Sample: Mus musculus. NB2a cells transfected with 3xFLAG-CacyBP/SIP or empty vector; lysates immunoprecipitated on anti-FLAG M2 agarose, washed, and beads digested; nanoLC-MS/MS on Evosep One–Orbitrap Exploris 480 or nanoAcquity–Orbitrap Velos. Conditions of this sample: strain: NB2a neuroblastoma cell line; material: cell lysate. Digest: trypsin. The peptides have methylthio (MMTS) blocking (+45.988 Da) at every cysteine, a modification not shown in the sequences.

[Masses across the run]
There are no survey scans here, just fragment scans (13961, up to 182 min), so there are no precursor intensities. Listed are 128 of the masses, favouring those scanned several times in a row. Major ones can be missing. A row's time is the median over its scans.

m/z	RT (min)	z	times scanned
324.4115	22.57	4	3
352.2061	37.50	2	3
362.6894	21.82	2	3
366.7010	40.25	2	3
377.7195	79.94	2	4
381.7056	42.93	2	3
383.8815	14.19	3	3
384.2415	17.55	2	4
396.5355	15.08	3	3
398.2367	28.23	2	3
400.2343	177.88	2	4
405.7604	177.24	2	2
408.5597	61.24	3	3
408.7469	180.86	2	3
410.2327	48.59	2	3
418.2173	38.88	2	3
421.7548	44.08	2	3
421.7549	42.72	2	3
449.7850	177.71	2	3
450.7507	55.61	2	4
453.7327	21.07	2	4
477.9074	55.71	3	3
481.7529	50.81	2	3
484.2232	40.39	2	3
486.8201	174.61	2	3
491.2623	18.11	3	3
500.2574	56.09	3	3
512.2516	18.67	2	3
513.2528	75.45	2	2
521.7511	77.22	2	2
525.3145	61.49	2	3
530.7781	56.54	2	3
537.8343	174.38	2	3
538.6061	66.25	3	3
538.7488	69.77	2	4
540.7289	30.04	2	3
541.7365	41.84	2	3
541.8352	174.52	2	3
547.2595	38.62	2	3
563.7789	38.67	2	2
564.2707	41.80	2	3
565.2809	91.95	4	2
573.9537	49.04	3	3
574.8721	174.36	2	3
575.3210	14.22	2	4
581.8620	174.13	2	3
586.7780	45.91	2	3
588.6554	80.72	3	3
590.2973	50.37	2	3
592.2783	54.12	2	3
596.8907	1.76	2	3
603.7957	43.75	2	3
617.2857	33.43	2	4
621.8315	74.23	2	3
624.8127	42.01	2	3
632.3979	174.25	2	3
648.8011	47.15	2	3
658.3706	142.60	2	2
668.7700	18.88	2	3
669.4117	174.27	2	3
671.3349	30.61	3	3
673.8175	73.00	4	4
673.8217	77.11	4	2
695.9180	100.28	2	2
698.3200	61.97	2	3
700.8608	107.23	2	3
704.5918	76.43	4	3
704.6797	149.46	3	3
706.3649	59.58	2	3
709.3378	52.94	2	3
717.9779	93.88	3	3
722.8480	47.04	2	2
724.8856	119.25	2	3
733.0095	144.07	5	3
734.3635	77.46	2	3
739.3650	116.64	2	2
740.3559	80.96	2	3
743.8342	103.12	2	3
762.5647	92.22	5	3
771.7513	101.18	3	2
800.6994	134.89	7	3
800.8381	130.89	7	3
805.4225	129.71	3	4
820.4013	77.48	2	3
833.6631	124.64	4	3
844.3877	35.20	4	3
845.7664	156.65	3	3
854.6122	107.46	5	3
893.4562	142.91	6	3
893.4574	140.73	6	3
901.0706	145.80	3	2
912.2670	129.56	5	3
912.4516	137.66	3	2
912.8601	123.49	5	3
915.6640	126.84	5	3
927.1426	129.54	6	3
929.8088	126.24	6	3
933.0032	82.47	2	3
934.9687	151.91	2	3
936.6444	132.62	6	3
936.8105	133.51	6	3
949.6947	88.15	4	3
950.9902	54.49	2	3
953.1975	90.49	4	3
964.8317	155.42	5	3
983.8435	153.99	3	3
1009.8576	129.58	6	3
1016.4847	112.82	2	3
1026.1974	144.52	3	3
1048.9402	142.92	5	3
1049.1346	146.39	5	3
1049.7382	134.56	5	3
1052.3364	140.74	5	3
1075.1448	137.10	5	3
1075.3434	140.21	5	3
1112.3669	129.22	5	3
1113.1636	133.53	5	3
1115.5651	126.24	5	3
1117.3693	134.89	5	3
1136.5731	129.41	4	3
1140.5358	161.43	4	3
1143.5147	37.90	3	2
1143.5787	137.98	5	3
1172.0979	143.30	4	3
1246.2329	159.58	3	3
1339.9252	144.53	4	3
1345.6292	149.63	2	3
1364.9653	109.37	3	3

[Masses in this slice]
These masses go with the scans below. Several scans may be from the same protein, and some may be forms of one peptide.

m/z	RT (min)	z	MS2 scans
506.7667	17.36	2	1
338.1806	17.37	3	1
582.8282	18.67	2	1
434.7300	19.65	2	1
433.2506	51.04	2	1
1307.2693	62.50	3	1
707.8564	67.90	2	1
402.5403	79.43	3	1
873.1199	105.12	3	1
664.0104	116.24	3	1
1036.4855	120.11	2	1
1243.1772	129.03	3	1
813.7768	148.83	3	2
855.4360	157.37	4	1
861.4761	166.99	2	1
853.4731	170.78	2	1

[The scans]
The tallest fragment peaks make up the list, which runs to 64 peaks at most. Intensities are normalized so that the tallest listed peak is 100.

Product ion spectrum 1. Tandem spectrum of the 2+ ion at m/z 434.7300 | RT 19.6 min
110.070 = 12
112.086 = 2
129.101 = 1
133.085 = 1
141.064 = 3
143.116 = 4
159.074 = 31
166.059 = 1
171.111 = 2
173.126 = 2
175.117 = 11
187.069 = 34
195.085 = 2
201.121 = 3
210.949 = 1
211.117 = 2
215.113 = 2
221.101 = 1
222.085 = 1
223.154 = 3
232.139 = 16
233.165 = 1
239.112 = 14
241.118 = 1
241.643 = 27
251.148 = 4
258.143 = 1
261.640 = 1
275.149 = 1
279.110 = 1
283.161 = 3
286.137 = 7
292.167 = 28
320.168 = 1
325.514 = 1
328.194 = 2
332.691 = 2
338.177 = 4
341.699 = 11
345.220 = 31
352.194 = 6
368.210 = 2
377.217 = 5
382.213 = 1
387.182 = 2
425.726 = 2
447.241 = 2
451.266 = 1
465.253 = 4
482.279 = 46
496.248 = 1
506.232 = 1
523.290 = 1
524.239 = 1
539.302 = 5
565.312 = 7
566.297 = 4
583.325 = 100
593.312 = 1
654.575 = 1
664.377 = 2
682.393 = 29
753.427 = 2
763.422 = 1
Annotated peaks:
- y1 +R, 175.117
- y2 +G, 232.139
- y3 +I, 345.220
- y4 +H, 482.279
- y4^2, 241.643
- y5 +T, 583.325
- y5^2, 292.167
- y6 +V, 682.393
- y6^2, 341.699
- y7 +A, 753.427
- y7^2, 377.217
- b2 +DA, 187.069
- b3 +V, 286.137
- b4 +T, 387.182
- b5 +H, 524.239
- y2-NH3, 215.113
- y3-NH3, 328.194
- y4-NH3, 465.253
- y5-H2O, 565.312
- y5-NH3, 566.297
- y5-H2O^2, 283.161
- y6-H2O, 664.377
- y6-H2O^2, 332.691
- y7-H2O^2, 368.210
- b5-H2O, 506.232
- a2, 159.074
- a3, 258.143
- a5, 496.248
- precursor-H2O^2, 425.726
- internal AV-CO, 143.116
- internal AV, 171.111
- internal VT-CO, 173.126
- internal VT, 201.121
- internal TH-CO, 211.117
- internal TH-H2O, 221.101
- internal HI-CO, 223.154
- internal TH, 239.112
- internal HI, 251.148
- internal VTH-H2O, 320.168
- internal VTH, 338.177
- internal THI, 352.194
- imm. H, 110.070
- imm. R-NH3, 112.086
Candidate: DAVTHIGR (high)
Source protein: Eukaryotic translation initiation factor 4E (Eif4e, P63073)

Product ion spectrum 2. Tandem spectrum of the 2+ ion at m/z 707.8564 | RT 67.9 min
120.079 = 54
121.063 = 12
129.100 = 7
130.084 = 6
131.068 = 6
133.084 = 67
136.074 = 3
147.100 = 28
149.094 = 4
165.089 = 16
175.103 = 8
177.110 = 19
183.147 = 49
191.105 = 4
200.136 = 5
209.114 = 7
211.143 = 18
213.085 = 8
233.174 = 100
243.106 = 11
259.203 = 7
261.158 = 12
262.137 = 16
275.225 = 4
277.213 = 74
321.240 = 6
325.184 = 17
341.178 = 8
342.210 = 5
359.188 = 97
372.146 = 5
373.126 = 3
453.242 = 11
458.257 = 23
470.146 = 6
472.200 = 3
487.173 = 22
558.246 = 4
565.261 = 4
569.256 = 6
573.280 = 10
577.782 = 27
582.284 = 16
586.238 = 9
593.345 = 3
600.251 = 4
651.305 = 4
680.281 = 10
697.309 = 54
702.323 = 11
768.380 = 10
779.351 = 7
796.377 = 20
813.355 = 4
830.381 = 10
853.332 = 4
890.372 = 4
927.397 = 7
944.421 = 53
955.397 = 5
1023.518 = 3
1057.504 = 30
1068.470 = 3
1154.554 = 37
Annotated peaks:
- y2 +DK, 262.137
- y3 +P, 359.188
- y4 +V, 458.257
- y5 +D, 573.280
- y6 +E, 702.323
- y7 +Q, 830.381
- y8 +N, 944.421
- y9 +L, 1057.504
- y10 +P, 1154.554
- y10^2, 577.782
- b2 +LF, 261.158
- y1-H2O, 129.100
- y1-NH3, 130.084
- y3-H2O, 341.178
- y7-NH3, 813.355
- y8-NH3, 927.397
- internal PLN, 325.184
- internal NQE, 372.146
- internal PLNQ, 453.242
- internal QEDV, 472.200
- internal NQED, 487.173
- internal PLNQE, 582.284
- internal PLNQED, 697.309
- imm. F, 120.079
Candidate: LFPLNQEDVPDK (high)
Source protein: Translation initiation factor eIF2B subunit alpha (Eif2b1, Q99LC8)

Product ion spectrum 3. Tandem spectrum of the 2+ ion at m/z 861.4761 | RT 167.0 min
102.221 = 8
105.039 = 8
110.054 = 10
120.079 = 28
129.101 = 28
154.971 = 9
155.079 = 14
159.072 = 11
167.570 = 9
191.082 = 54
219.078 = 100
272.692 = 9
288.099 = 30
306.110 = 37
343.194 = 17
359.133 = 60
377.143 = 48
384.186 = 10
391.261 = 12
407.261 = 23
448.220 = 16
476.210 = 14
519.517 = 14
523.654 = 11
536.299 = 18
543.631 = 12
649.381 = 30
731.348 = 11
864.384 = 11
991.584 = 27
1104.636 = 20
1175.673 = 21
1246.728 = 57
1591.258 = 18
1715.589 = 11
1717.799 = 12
Annotated peaks:
- y3 +FLK, 407.261
- y4 +E, 536.299
- y5 +L, 649.381
- y8 +QTL, 991.584
- y9 +I, 1104.636
- y10 +A, 1175.673
- y11 +A, 1246.728
- b2 +M(ox)A, 219.078
- b3 +S, 306.110
- b4 +A, 377.143
- b5 +V, 476.210
- y1-H2O, 129.101
- b2-CH4SO, 155.079
- b3-H2O, 288.099
- b4-H2O, 359.133
- a2, 191.082
- a5, 448.220
- internal IQT, 343.194
- imm. F, 120.079
Candidate: M(ox)ASAVAAIQTLLEFLK (high)
Source protein: Translation initiation factor eIF2B subunit alpha (Eif2b1, Q99LC8)

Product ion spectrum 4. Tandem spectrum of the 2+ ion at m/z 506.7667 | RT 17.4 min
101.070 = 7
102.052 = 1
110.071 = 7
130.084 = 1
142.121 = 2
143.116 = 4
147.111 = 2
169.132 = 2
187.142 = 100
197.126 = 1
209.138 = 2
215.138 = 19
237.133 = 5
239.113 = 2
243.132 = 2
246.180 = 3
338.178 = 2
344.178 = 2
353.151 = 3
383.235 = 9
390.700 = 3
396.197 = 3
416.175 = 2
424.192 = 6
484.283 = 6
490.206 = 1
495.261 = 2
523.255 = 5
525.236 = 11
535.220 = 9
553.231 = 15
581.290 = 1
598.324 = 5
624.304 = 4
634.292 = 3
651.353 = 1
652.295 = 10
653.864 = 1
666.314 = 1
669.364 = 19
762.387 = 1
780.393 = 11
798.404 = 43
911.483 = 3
Annotated peaks:
- y1 +K, 147.111
- y2 +V, 246.180
- y3 +H, 383.235
- y4 +T, 484.283
- y5 +N, 598.324
- y6 +A, 669.364
- y7 +E, 798.404
- y8 +L, 911.483
- b2 +TL, 215.138
- b3 +E, 344.178
- y1-NH3, 130.084
- y5-NH3, 581.290
- y6-H2O, 651.353
- y7-H2O, 780.393
- y7-H2O^2, 390.700
- b2-H2O, 197.126
- a2, 187.142
- internal HV-CO, 209.138
- internal HV, 237.133
- internal TH, 239.113
- internal LE, 243.132
- internal THV, 338.178
- internal NTH, 353.151
- internal EANT, 416.175
- internal ANTH, 424.192
- imm. H, 110.071
Candidate: TLEANTHVK (high)
Source protein: Tropomodulin-3 (Tmod3, Q9JHJ0)

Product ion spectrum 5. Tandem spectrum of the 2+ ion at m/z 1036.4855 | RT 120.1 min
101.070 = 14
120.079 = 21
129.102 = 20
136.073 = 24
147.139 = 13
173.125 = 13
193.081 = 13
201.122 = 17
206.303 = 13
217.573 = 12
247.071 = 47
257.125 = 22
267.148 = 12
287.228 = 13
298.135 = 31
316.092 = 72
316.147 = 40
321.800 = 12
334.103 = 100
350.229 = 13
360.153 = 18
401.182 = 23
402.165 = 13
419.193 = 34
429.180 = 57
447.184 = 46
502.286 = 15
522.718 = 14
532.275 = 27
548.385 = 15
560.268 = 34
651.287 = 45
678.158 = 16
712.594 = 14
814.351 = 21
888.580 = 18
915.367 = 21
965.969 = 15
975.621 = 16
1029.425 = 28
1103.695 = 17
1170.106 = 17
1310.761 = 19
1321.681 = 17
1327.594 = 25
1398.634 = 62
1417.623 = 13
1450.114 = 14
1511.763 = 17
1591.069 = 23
Annotated peaks:
- y5, 651.287
- y6 +Y, 814.351
- y11, 1327.594
- y12 +A, 1398.634
- b2 +MD, 247.071
- b3 +S, 334.103
- b4 +L, 447.184
- b5 +L, 560.268
- y1-H2O, 129.102
- b3-H2O, 316.092
- a4, 419.193
- a5, 532.275
- internal SL-CO, 173.125
- internal SL, 201.122
- internal DSL-H2O, 298.135
- internal DSL, 316.147
- imm. Q, 101.070
- imm. Y, 136.073
Candidate: MDSLLIAGQINTYCQNIK via the M+1 peak (fairly high)
Source protein: Eukaryotic translation initiation factor 3 subunit H (Eif3h, Q91WK2)

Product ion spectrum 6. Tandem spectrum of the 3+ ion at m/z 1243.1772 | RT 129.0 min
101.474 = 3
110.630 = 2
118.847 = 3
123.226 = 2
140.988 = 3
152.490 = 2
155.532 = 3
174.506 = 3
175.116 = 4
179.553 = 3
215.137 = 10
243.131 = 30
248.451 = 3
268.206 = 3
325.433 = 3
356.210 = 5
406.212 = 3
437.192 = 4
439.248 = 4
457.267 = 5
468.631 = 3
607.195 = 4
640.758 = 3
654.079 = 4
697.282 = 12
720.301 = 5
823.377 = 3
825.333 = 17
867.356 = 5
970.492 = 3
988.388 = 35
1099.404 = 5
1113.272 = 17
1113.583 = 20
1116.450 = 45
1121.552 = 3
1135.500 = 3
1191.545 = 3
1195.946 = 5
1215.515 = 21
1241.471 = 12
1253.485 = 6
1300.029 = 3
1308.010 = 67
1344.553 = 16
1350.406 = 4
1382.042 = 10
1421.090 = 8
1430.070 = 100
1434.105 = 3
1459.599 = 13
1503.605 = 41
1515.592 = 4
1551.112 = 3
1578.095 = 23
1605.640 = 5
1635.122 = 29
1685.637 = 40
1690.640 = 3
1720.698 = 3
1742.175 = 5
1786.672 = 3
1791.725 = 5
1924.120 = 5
Annotated peaks:
- y1 +R, 175.116
- y3 +MM, 437.192
- y5 +ME, 697.282
- y6 +Q, 825.333
- y7 +Y, 988.388
- y8 +Q, 1116.450
- y9 +V, 1215.515
- y10 +E, 1344.553
- y11 +D, 1459.599
- y21^2, 1308.010
- y23^2 +PF, 1430.070
- y24^2 +F, 1503.605
- y25^2 +C, 1578.095
- y26^2 +N, 1635.122
- y27^2 +T, 1685.637
- y28^2 +I, 1742.175
- b2 +LE, 243.131
- b3 +I, 356.210
- b4 +T, 457.267
- b6 +NC, 720.301
- b7 +F, 867.356
- y8-NH3, 1099.404
- y23-H2O^2, 1421.090
- b4-H2O, 439.248
- a2, 215.137
Candidate: LEITNCFPFPQHTEDDADFDEVQYQMEMMR via the M+2 peak (high)
Source protein: Eukaryotic translation initiation factor 3 subunit H (Eif3h, Q91WK2)

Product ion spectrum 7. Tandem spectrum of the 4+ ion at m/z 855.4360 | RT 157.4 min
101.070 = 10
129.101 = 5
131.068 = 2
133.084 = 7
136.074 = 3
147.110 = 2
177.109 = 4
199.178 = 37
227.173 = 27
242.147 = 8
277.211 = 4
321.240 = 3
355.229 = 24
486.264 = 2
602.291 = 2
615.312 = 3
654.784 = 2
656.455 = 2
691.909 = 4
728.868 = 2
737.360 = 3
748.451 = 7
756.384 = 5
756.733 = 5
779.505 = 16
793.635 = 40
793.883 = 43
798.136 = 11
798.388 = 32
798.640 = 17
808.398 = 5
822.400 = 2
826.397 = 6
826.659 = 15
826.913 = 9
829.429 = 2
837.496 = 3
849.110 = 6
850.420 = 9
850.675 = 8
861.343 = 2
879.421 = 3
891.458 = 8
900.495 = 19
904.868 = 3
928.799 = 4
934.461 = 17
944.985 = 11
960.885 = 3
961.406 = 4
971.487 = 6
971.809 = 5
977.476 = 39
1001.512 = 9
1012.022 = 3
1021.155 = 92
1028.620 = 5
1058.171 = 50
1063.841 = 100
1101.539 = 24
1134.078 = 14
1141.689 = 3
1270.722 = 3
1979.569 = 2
Annotated peaks:
- y1 +K, 147.110
- y8, 900.495
- y10 +LK, 1141.689
- y12^2 +IQ, 691.909
- y13^2 +I, 748.451
- y16^2 +CED, 944.985
- y17^2 +L, 1001.512
- y19^2 +HQ, 1134.078
- y19^3, 756.384
- y22^3 +EYI, 891.458
- y23^3 +E, 934.461
- y24^3 +E, 977.476
- y25^3 +M, 1021.155
- y26^3 +Q, 1063.841
- y26^4, 798.136
- y27^3 +L, 1101.539
- b2 +IL, 227.173
- b3 +Q, 355.229
- b4 +M, 486.264
- b5 +E, 615.312
- y1-H2O, 129.101
- a2, 199.178
- precursor-NH3^4, 850.420
- internal LQ, 242.147
- imm. Q, 101.070
- imm. Y, 136.074
- y26^4 iso1, 798.388
- y26^4 iso2, 798.640
- precursor-NH3^4 iso1, 850.675
Candidate: ILQMEEEYIHQLCEDIIQLKPDVVITEK via the M+3 peak (fairly high)
Source protein: T-complex protein 1 subunit gamma (Cct3, P80318)

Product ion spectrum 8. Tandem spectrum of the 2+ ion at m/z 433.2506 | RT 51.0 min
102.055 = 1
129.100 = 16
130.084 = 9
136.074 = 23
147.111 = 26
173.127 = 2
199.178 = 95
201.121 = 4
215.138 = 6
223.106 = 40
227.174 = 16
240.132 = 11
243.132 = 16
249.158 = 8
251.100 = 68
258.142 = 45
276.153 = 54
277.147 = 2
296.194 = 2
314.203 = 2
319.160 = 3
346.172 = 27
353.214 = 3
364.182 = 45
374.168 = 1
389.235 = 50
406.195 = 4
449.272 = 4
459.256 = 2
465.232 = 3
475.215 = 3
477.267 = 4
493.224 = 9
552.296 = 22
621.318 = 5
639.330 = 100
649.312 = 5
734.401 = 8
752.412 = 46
Annotated peaks:
- y1 +K, 147.111
- y2 +E, 276.153
- y3 +L, 389.235
- y4 +Y, 552.296
- y5 +S, 639.330
- y6 +L, 752.412
- b2 +LL, 227.174
- b3 +S, 314.203
- b4 +Y, 477.267
- y1-H2O, 129.100
- y1-NH3, 130.084
- y2-H2O, 258.142
- y5-H2O, 621.318
- y6-H2O, 734.401
- b3-H2O, 296.194
- b4-H2O, 459.256
- a2, 199.178
- a4, 449.272
- internal LS-CO, 173.127
- internal LS, 201.121
- internal LE-CO, 215.138
- internal SY-CO, 223.106
- internal LE, 243.132
- internal SY, 251.100
- internal LSY-H2O, 346.172
- internal LSY, 364.182
- internal YLE, 406.195
- internal SYLE, 493.224
- imm. E, 102.055
- imm. Y, 136.074
Candidate: LLSYLEK (high)
Source protein: Tropomodulin-3 (Tmod3, Q9JHJ0) (or a close relative)

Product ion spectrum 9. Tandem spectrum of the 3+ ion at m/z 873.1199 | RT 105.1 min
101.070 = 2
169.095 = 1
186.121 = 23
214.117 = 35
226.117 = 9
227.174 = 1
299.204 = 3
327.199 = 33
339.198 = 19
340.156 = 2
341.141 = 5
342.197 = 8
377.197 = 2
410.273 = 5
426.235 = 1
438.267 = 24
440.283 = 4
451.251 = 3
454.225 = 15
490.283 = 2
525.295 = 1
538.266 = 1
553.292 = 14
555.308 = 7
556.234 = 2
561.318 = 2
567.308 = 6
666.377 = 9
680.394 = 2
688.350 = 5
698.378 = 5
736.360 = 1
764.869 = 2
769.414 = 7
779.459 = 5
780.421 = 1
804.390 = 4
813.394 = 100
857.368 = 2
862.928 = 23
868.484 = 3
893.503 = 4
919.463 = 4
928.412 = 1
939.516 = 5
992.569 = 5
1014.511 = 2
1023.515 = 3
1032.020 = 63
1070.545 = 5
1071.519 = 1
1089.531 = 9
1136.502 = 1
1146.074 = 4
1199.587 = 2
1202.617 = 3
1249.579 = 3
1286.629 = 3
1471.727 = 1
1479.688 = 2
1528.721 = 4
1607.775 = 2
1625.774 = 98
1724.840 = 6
Annotated peaks:
- y3 +TEK, 377.197
- y4 +L, 490.283
- y5 +A, 561.318
- y6 +H, 698.378
- y7 +A, 769.414
- y8 +V, 868.484
- y9 +A, 939.516
- y10 +M, 1070.545
- y11 +E, 1199.587
- y12 +S, 1286.629
- y15 +GGA, 1471.727
- y15^2, 736.360
- y16 +G, 1528.721
- y16^2, 764.869
- y17 +P, 1625.774
- y17^2, 813.394
- y18 +V, 1724.840
- y18^2, 862.928
- y19^2 +L, 919.463
- y21^2 +PQ, 1032.020
- y22^2 +D, 1089.531
- y23^2 +L, 1146.074
- y24^2 +L, 1202.617
- b2 +NV, 214.117
- b3 +L, 327.199
- b4 +L, 440.283
- b5 +D, 555.308
- b7 +PQ, 780.421
- b8 +L, 893.503
- b9 +V, 992.569
- y8-NH3^2, 426.235
- y17-H2O, 1607.775
- y17-H2O^2, 804.390
- y21-NH3^2, 1023.515
- a2, 186.121
- a3, 299.204
- internal PQ, 226.117
- internal LL, 227.174
- internal PQL, 339.198
- internal PGGGA, 340.156
- internal DPQ, 341.141
- internal LLD, 342.197
- internal PQLV, 438.267
- internal LDPQ, 454.225
- imm. Q, 101.070
Candidate: NVLLDPQLVPGGGASEMAVAHALTEK (high)
Source protein: T-complex protein 1 subunit gamma (Cct3, P80318)

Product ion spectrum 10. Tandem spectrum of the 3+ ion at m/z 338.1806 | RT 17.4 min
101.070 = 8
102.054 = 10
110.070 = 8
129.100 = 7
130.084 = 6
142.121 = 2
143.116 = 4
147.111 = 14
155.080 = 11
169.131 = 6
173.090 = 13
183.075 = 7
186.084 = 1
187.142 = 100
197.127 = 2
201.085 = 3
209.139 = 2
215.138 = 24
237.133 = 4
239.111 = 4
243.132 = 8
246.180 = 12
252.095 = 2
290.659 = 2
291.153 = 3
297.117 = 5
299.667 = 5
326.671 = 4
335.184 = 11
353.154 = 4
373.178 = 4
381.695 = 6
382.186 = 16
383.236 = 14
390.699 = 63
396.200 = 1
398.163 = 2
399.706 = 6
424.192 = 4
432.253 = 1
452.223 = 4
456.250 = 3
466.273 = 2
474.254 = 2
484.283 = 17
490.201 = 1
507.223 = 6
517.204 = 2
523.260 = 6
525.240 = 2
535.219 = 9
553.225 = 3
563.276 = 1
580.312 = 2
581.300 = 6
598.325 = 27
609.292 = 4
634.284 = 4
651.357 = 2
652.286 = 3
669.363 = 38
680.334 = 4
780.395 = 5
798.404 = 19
Same neutral mass as scan 4, in a different charge state and at about the same time. Shared peaks include scan 4's b2, y1, y2, y3, y4, y5, y6 and y7.
Annotated peaks:
- y1 +K, 147.111
- y2 +V, 246.180
- y3 +H, 383.236
- y4 +T, 484.283
- y5 +N, 598.325
- y5^2, 299.667
- y6 +A, 669.363
- y6^2, 335.184
- y7 +E, 798.404
- y7^2, 399.706
- y8^2 +L, 456.250
- b2 +TL, 215.138
- y1-H2O, 129.100
- y1-NH3, 130.084
- y4-H2O, 466.273
- y5-H2O, 580.312
- y5-NH3, 581.300
- y5-H2O^2, 290.659
- y5-NH3^2, 291.153
- y6-H2O, 651.357
- y6-NH3^2, 326.671
- y7-H2O, 780.395
- y7-H2O^2, 390.699
- b2-H2O, 197.127
- a2, 187.142
- internal EA-CO, 173.090
- internal EA-H2O, 183.075
- internal EA, 201.085
- internal HV-CO, 209.139
- internal HV, 237.133
- internal TH, 239.111
- internal LE, 243.132
- internal NTH, 353.154
- internal ANTH, 424.192
- internal NTHV, 452.223
- imm. E, 102.054
- imm. H, 110.070
Candidate: TLEANTHVK (high)
Source protein: Tropomodulin-3 (Tmod3, Q9JHJ0)

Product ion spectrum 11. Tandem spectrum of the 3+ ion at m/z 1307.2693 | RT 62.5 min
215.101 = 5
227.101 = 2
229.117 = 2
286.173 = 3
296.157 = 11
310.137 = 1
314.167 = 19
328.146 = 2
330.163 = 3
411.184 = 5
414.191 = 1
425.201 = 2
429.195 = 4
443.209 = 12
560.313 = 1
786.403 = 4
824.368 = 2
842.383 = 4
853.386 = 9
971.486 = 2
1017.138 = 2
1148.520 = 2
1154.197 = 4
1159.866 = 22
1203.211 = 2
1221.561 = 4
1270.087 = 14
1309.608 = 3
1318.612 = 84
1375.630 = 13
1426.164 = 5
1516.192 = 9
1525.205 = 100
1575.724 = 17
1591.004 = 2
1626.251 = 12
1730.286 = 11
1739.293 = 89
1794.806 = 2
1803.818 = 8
Annotated peaks:
- y4, 560.313
- y6 +PE, 786.403
- y8 +AN, 971.486
- y21^2, 1221.561
- y22^2 +P, 1270.087
- y23^2 +P, 1318.612
- y24^2 +N, 1375.630
- y25^2 +T, 1426.164
- y27^2 +PT, 1525.205
- y29^2 +TT, 1626.251
- y31^2 +PE, 1739.293
- y32^2 +E, 1803.818
- b2 +(ac)-AT, 215.101
- b3 +V, 314.167
- b4 +E, 443.209
- b15, 1575.724
- y23-H2O^2, 1309.608
- y27-H2O^2, 1516.192
- y31-H2O^2, 1730.286
- y32-H2O^2, 1794.806
- b3-H2O, 296.157
- b4-H2O, 425.201
- b8-H2O, 853.386
- a3, 286.173
- internal EP, 227.101
- internal VE, 229.117
- internal PET-H2O, 310.137
- internal PET, 328.146
- internal TVE, 330.163
- internal PTTN, 414.191
- internal PETT, 429.195
Candidate: (ac)-ATVEPETTPTTNPPPAEEEKTESNQEVANPEHYIK (fairly high)
Source protein: Eukaryotic translation initiation factor 4E (Eif4e, P63073)

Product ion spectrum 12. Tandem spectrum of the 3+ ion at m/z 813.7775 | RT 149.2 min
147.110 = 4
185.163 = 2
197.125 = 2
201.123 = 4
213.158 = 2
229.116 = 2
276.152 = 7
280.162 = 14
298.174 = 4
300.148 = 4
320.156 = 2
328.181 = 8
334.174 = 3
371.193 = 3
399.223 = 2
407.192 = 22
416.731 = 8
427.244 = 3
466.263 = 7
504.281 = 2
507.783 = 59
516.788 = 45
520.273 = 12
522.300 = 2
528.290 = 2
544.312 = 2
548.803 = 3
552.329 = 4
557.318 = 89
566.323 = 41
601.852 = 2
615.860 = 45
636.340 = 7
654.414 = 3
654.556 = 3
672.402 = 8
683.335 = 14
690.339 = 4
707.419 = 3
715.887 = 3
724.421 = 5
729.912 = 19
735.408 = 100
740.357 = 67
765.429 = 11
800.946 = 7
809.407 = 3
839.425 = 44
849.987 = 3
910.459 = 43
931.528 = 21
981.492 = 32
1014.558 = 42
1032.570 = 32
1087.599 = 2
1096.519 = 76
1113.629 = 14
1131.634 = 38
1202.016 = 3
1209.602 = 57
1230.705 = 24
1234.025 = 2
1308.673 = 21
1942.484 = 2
Annotated peaks:
- y1 +K, 147.110
- y2 +E, 276.152
- y3 +M, 407.192
- y4 +I, 520.273
- y5 +Y, 683.335
- y6 +G, 740.357
- y7 +V, 839.425
- y8 +A, 910.459
- y9 +A, 981.492
- y10 +D, 1096.519
- y11 +L, 1209.602
- y12 +V, 1308.673
- b5, 522.300
- b6 +N, 636.340
- b7 +V, 735.408
- b8^2 +P, 416.731
- b9 +V, 931.528
- b9^2, 466.263
- b10 +T, 1032.570
- b10^2, 516.788
- b11 +V, 1131.634
- b11^2, 566.323
- b12 +V, 1230.705
- b12^2, 615.860
- b13^2 +L, 672.402
- b14^2 +D, 729.912
- b15^2 +A, 765.429
- b16^2 +A, 800.946
- b5-H2O, 504.281
- b10-H2O, 1014.558
- b10-H2O^2, 507.783
- b11-H2O, 1113.629
- b11-H2O^2, 557.318
- internal VL-CO, 185.163
- internal VP, 197.125
- internal LS, 201.123
- internal VL, 213.158
- internal LD, 229.116
- internal PVT-H2O, 280.162
- internal PVT, 298.174
- internal VGY, 320.156
- internal VLD, 328.181
- internal GYI, 334.174
Candidate: ALSHLNVPVTVVLDAAVGYIMEK (high)
Source protein: Translation initiation factor eIF2B subunit alpha (Eif2b1, Q99LC8)

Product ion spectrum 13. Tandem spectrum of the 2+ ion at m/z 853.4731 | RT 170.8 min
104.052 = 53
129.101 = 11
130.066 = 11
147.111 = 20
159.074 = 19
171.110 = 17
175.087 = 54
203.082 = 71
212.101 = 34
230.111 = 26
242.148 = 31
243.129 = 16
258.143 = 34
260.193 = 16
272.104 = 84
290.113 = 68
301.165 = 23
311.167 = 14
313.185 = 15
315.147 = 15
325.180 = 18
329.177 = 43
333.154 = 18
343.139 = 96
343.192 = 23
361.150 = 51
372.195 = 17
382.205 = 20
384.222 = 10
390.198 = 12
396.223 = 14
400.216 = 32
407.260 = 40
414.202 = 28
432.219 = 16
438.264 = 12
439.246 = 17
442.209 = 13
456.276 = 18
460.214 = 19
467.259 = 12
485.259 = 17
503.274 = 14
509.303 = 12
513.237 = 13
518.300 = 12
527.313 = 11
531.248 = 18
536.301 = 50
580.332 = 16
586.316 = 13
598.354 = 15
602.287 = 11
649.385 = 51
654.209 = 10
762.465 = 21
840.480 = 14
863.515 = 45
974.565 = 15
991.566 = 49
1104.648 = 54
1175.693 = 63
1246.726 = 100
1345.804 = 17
Compared with scan 3, this peptide measures about 16.01 Da lighter. Recurring here: that scan's y3, y4, y5, y8, y9, y10 and y11. Moved by the same mass: scan 3's b5 to 460.214.
Annotated peaks:
- y1 +K, 147.111
- y2 +L, 260.193
- y3 +F, 407.260
- y4 +E, 536.301
- y5 +L, 649.385
- y6 +L, 762.465
- y7 +T, 863.515
- y8 +Q, 991.566
- y9 +I, 1104.648
- y10 +A, 1175.693
- y11 +A, 1246.726
- y12 +V, 1345.804
- b2 +MA, 203.082
- b3 +S, 290.113
- b4 +A, 361.150
- b5 +V, 460.214
- b6 +A, 531.248
- b7 +A, 602.287
- y1-H2O, 129.101
- b3-H2O, 272.104
- b4-H2O, 343.139
- b5-H2O, 442.209
- b6-H2O, 513.237
- a2, 175.087
- a4, 333.154
- a5, 432.219
- internal AS, 159.074
- internal AV, 171.110
- internal QT-H2O, 212.101
- internal QT, 230.111
- internal IQ, 242.148
- internal LE, 243.129
- internal SAV, 258.143
- internal AIQ, 313.185
- internal IQT-H2O, 325.180
- internal ASAV, 329.177
- internal IQT, 343.192
- internal AAIQ, 384.222
- internal LEF, 390.198
- internal IQTL, 456.276
- imm. M, 104.052
Candidate: MASAVAAIQTLLEFLK (high)
Source protein: Translation initiation factor eIF2B subunit alpha (Eif2b1, Q99LC8)

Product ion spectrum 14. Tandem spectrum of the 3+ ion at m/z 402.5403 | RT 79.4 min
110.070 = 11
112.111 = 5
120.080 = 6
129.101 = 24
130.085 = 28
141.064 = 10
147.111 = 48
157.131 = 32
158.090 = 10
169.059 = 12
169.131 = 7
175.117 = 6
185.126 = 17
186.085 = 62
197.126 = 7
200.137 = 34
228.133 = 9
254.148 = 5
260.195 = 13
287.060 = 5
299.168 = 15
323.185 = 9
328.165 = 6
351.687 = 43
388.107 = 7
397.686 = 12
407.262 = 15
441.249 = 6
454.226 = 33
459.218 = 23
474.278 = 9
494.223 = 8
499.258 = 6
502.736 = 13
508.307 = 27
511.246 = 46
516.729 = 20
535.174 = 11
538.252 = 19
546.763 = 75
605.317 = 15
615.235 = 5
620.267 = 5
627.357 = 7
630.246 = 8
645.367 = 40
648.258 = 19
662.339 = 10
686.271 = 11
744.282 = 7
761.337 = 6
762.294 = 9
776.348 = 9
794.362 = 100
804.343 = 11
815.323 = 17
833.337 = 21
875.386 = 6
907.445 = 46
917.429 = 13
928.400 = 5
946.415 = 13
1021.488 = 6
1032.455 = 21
Annotated peaks:
- y1 +K, 147.111
- y2 +I, 260.195
- y3 +F, 407.262
- y4 +T, 508.307
- y5 +H, 645.367
- y5^2, 323.185
- y6 +C, 794.362
- y6^2, 397.686
- y7 +L, 907.445
- y7^2, 454.226
- y8 +N, 1021.488
- y8^2, 511.246
- y9^2 +A, 546.763
- b2 +IA, 185.126
- b3 +N, 299.168
- b8, 946.415
- y1-H2O, 129.101
- y1-NH3, 130.085
- y5-H2O, 627.357
- y6-H2O, 776.348
- y8-NH3^2, 502.736
- y9-NH3^2, 538.252
- b8-H2O, 928.400
- a2, 157.131
- internal AN-CO, 158.090
- internal AN, 186.085
- internal NL-CO, 200.137
- internal NL, 228.133
- internal CH, 287.060
- internal CHT, 388.107
- internal HTFI, 499.258
- internal CHTF, 535.174
- imm. H, 110.070
- imm. F, 120.080
Candidate: IANLCHTFIK (high)
Source protein: Translation initiation factor eIF2B subunit alpha (Eif2b1, Q99LC8)

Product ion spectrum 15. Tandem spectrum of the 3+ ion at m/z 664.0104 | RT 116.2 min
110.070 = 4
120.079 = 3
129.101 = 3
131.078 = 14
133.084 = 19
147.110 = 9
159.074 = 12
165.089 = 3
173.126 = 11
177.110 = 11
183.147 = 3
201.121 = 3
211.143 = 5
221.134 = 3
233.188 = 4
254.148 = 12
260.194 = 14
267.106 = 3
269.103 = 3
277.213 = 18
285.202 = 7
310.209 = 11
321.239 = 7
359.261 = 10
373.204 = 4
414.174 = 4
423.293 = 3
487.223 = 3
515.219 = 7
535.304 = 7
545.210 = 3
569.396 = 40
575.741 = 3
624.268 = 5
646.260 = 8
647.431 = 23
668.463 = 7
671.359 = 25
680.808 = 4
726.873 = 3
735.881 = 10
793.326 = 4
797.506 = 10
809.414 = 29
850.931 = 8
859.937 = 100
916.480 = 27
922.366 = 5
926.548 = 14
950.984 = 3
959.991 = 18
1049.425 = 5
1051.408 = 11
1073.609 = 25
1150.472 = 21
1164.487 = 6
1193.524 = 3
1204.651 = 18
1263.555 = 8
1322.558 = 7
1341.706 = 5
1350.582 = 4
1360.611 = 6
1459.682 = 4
Annotated peaks:
- y1 +K, 147.110
- y2 +I, 260.194
- y3 +V, 359.261
- y5 +PI, 569.396
- y5^2, 285.202
- y6 +V, 668.463
- y7 +E, 797.506
- y8 +E, 926.548
- y9 +F, 1073.609
- y10 +M, 1204.651
- y11 +H, 1341.706
- y11^2, 671.359
- y12^2 +E, 735.881
- y13^2 +F, 809.414
- y14^2 +T, 859.937
- y15^2 +I, 916.480
- y16^2 +S, 959.991
- b2 +AS, 159.074
- b4 +IT, 373.204
- b10, 1193.524
- b11 +E, 1322.558
- y1-H2O, 129.101
- y12-H2O^2, 726.873
- y14-H2O^2, 850.931
- y16-H2O^2, 950.984
- b3-H2O, 254.148
- a2, 131.078
- internal SI-CO, 173.126
- internal PI-CO, 183.147
- internal SI, 201.121
- internal PI, 211.143
- internal EH, 267.106
- internal HM, 269.103
- internal VPI, 310.209
- internal FEH, 414.174
- internal PIVI, 423.293
- internal TFEH, 515.219
- internal FEHM, 545.210
- imm. H, 110.070
- imm. F, 120.079
Candidate: ASITFEHMFEEVPIVIK (high)
Source protein: Eukaryotic translation initiation factor 3 subunit H (Eif3h, Q91WK2)

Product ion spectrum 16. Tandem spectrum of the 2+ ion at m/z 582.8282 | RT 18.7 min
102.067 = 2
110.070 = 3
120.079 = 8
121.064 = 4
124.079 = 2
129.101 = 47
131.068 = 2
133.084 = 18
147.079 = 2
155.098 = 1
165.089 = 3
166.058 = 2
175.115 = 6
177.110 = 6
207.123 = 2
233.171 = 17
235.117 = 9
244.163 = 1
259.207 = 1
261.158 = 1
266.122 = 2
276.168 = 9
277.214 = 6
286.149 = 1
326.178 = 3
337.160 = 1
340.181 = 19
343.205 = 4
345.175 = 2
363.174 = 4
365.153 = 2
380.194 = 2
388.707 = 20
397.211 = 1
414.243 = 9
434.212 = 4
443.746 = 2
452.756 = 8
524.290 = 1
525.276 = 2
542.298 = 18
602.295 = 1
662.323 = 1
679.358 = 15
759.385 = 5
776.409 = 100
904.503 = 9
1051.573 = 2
Annotated peaks:
- y1 +R, 175.115
- y3 +PA, 343.205
- y4 +A, 414.243
- y5 +Q, 542.298
- y6 +H, 679.358
- y6^2, 340.181
- y7 +P, 776.409
- y7^2, 388.707
- y8 +K, 904.503
- y8^2, 452.756
- y9 +F, 1051.573
- b2 +LF, 261.158
- y3-NH3, 326.178
- y4-NH3, 397.211
- y5-NH3, 525.276
- y6-NH3, 662.323
- y7-NH3, 759.385
- y7-NH3^2, 380.194
- internal PH-CO, 207.123
- internal PH, 235.117
- internal HQ, 266.122
- internal FK, 276.168
- internal HQA, 337.160
- internal PHQ, 363.174
- internal PHQA, 434.212
- internal PHQAPA, 602.295
- imm. H, 110.070
- imm. F, 120.079
Candidate: LFKPHQAPAR (high)
Source protein: Eukaryotic translation initiation factor 3 subunit H (Eif3h, Q91WK2)

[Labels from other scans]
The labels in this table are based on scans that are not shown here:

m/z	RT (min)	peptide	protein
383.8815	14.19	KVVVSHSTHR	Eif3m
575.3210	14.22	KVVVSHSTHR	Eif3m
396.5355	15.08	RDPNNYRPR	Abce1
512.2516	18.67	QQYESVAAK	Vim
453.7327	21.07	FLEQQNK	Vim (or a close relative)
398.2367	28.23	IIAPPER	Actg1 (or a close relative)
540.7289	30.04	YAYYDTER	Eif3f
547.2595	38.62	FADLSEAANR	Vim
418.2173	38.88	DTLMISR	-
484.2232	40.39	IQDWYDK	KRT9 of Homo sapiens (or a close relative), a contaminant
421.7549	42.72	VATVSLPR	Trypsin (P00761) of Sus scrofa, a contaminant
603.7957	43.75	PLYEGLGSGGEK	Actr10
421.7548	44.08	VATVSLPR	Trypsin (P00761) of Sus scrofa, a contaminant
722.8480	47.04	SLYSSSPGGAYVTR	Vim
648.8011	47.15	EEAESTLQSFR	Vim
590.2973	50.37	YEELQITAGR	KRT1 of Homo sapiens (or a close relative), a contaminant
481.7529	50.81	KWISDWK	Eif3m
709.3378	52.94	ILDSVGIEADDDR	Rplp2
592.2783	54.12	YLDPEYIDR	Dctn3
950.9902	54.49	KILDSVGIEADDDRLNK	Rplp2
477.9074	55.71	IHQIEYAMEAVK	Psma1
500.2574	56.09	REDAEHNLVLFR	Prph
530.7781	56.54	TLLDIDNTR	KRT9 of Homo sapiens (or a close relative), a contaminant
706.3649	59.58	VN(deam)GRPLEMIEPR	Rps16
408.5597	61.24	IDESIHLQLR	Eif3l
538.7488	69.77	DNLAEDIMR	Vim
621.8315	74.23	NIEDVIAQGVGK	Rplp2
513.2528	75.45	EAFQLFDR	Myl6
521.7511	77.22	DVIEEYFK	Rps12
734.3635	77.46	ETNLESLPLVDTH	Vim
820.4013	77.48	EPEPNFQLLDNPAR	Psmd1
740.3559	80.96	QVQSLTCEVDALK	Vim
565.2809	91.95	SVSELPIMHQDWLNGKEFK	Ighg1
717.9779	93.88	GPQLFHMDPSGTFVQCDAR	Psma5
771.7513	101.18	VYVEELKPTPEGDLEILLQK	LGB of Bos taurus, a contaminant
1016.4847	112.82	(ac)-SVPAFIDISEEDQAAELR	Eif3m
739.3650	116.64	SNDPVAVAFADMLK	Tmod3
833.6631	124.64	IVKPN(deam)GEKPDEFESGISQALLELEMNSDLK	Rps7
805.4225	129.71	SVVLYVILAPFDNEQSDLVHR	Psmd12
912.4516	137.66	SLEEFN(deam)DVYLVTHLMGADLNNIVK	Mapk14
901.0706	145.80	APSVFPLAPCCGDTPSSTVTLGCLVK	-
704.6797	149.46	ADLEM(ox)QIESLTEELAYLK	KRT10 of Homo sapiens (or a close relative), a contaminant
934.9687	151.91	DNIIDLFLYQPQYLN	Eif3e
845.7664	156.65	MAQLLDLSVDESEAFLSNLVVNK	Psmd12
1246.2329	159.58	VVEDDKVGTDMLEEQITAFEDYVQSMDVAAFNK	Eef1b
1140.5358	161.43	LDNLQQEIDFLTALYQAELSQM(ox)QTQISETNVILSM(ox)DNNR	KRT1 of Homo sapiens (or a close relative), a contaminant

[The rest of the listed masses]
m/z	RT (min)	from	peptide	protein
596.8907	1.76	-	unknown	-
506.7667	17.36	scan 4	TLEANTHVK	Tmod3
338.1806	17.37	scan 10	TLEANTHVK	Tmod3
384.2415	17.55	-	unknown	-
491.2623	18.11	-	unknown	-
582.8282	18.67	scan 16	LFKPHQAPAR	Eif3h
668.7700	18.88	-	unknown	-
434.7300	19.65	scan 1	DAVTHIGR	Eif4e
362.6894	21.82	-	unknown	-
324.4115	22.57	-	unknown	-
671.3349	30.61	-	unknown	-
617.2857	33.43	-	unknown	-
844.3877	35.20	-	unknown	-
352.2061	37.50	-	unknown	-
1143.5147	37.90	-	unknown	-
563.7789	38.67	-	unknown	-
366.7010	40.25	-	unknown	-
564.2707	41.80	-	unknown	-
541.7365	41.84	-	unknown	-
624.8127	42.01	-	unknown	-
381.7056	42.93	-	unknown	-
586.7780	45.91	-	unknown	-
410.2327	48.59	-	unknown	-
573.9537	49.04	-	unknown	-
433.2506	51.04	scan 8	LLSYLEK	Tmod3 (or a close relative)
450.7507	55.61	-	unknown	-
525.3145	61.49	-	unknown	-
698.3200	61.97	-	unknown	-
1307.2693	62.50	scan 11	(ac)-ATVEPETTPTTNPPPAEEEKTESNQEVANPEHYIK	Eif4e
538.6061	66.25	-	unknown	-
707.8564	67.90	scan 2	LFPLNQEDVPDK	Eif2b1
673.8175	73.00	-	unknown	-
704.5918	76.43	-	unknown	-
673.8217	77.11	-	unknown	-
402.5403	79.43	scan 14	IANLCHTFIK	Eif2b1
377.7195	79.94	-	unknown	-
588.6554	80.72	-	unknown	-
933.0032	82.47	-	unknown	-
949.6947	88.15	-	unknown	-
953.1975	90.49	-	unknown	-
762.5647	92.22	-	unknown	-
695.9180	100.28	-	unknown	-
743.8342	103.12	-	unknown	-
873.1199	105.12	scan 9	NVLLDPQLVPGGGASEMAVAHALTEK	Cct3
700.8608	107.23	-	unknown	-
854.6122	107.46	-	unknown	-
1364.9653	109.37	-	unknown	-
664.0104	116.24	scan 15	ASITFEHMFEEVPIVIK	Eif3h
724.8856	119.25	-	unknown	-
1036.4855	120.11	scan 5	MDSLLIAGQINTYCQNIK via the M+1 peak	Eif3h
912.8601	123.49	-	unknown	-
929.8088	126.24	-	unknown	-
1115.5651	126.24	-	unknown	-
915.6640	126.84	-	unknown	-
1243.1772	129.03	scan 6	LEITNCFPFPQHTEDDADFDEVQYQMEMMR via the M+2 peak	Eif3h
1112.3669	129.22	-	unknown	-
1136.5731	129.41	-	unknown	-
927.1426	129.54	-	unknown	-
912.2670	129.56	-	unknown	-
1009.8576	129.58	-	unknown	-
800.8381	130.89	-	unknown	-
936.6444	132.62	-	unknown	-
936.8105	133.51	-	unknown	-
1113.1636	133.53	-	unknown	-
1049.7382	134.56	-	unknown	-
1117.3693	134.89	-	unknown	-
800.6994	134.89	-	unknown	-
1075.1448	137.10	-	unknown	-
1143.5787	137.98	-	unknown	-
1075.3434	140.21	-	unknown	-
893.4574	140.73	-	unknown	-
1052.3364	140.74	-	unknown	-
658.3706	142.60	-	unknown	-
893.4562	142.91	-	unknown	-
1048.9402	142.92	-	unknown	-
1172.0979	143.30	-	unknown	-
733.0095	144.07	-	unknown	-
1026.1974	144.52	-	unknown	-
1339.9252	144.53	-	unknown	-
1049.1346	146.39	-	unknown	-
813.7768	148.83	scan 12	ALSHLNVPVTVVLDAAVGYIMEK	Eif2b1
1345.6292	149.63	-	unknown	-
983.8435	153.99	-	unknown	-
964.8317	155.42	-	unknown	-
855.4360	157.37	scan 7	ILQMEEEYIHQLCEDIIQLKPDVVITEK via the M+3 peak	Cct3
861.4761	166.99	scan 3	M(ox)ASAVAAIQTLLEFLK	Eif2b1
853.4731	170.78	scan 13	MASAVAAIQTLLEFLK	Eif2b1
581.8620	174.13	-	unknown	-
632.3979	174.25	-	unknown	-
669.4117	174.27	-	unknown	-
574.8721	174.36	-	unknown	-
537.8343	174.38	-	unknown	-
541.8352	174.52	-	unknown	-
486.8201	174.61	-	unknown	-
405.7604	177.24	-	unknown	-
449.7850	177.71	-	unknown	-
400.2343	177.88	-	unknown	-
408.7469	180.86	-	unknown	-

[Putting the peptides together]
- Scans 1 and 11: 2 peptides of Eukaryotic translation initiation factor 4E (Eif4e, P63073). These scans cover residues 2-36 and 174-181 of its 217 residues.
- Scans 2, 3, 12, 13 and 14: 4 peptides of Translation initiation factor eIF2B subunit alpha (Eif2b1, Q99LC8). These scans cover residues 20-35, 111-120, 167-189 and 238-249 of its 305 residues.
- Scans 4, 8 and 10: 2 peptides of Tropomodulin-3 (Tmod3, Q9JHJ0). These scans cover residues 69-75 and 222-230 of its 352 residues. 1 of the peptides could also come from a close relative.
- Scans 5, 6, 15 and 16: 4 peptides of Eukaryotic translation initiation factor 3 subunit H (Eif3h, Q91WK2). These scans cover residues 76-105, 190-206 and 304-331 of its 352 residues.
- Scans 7 and 9: 2 peptides of T-complex protein 1 subunit gamma (Cct3, P80318). These scans cover residues 267-294 and 400-425 of its 545 residues.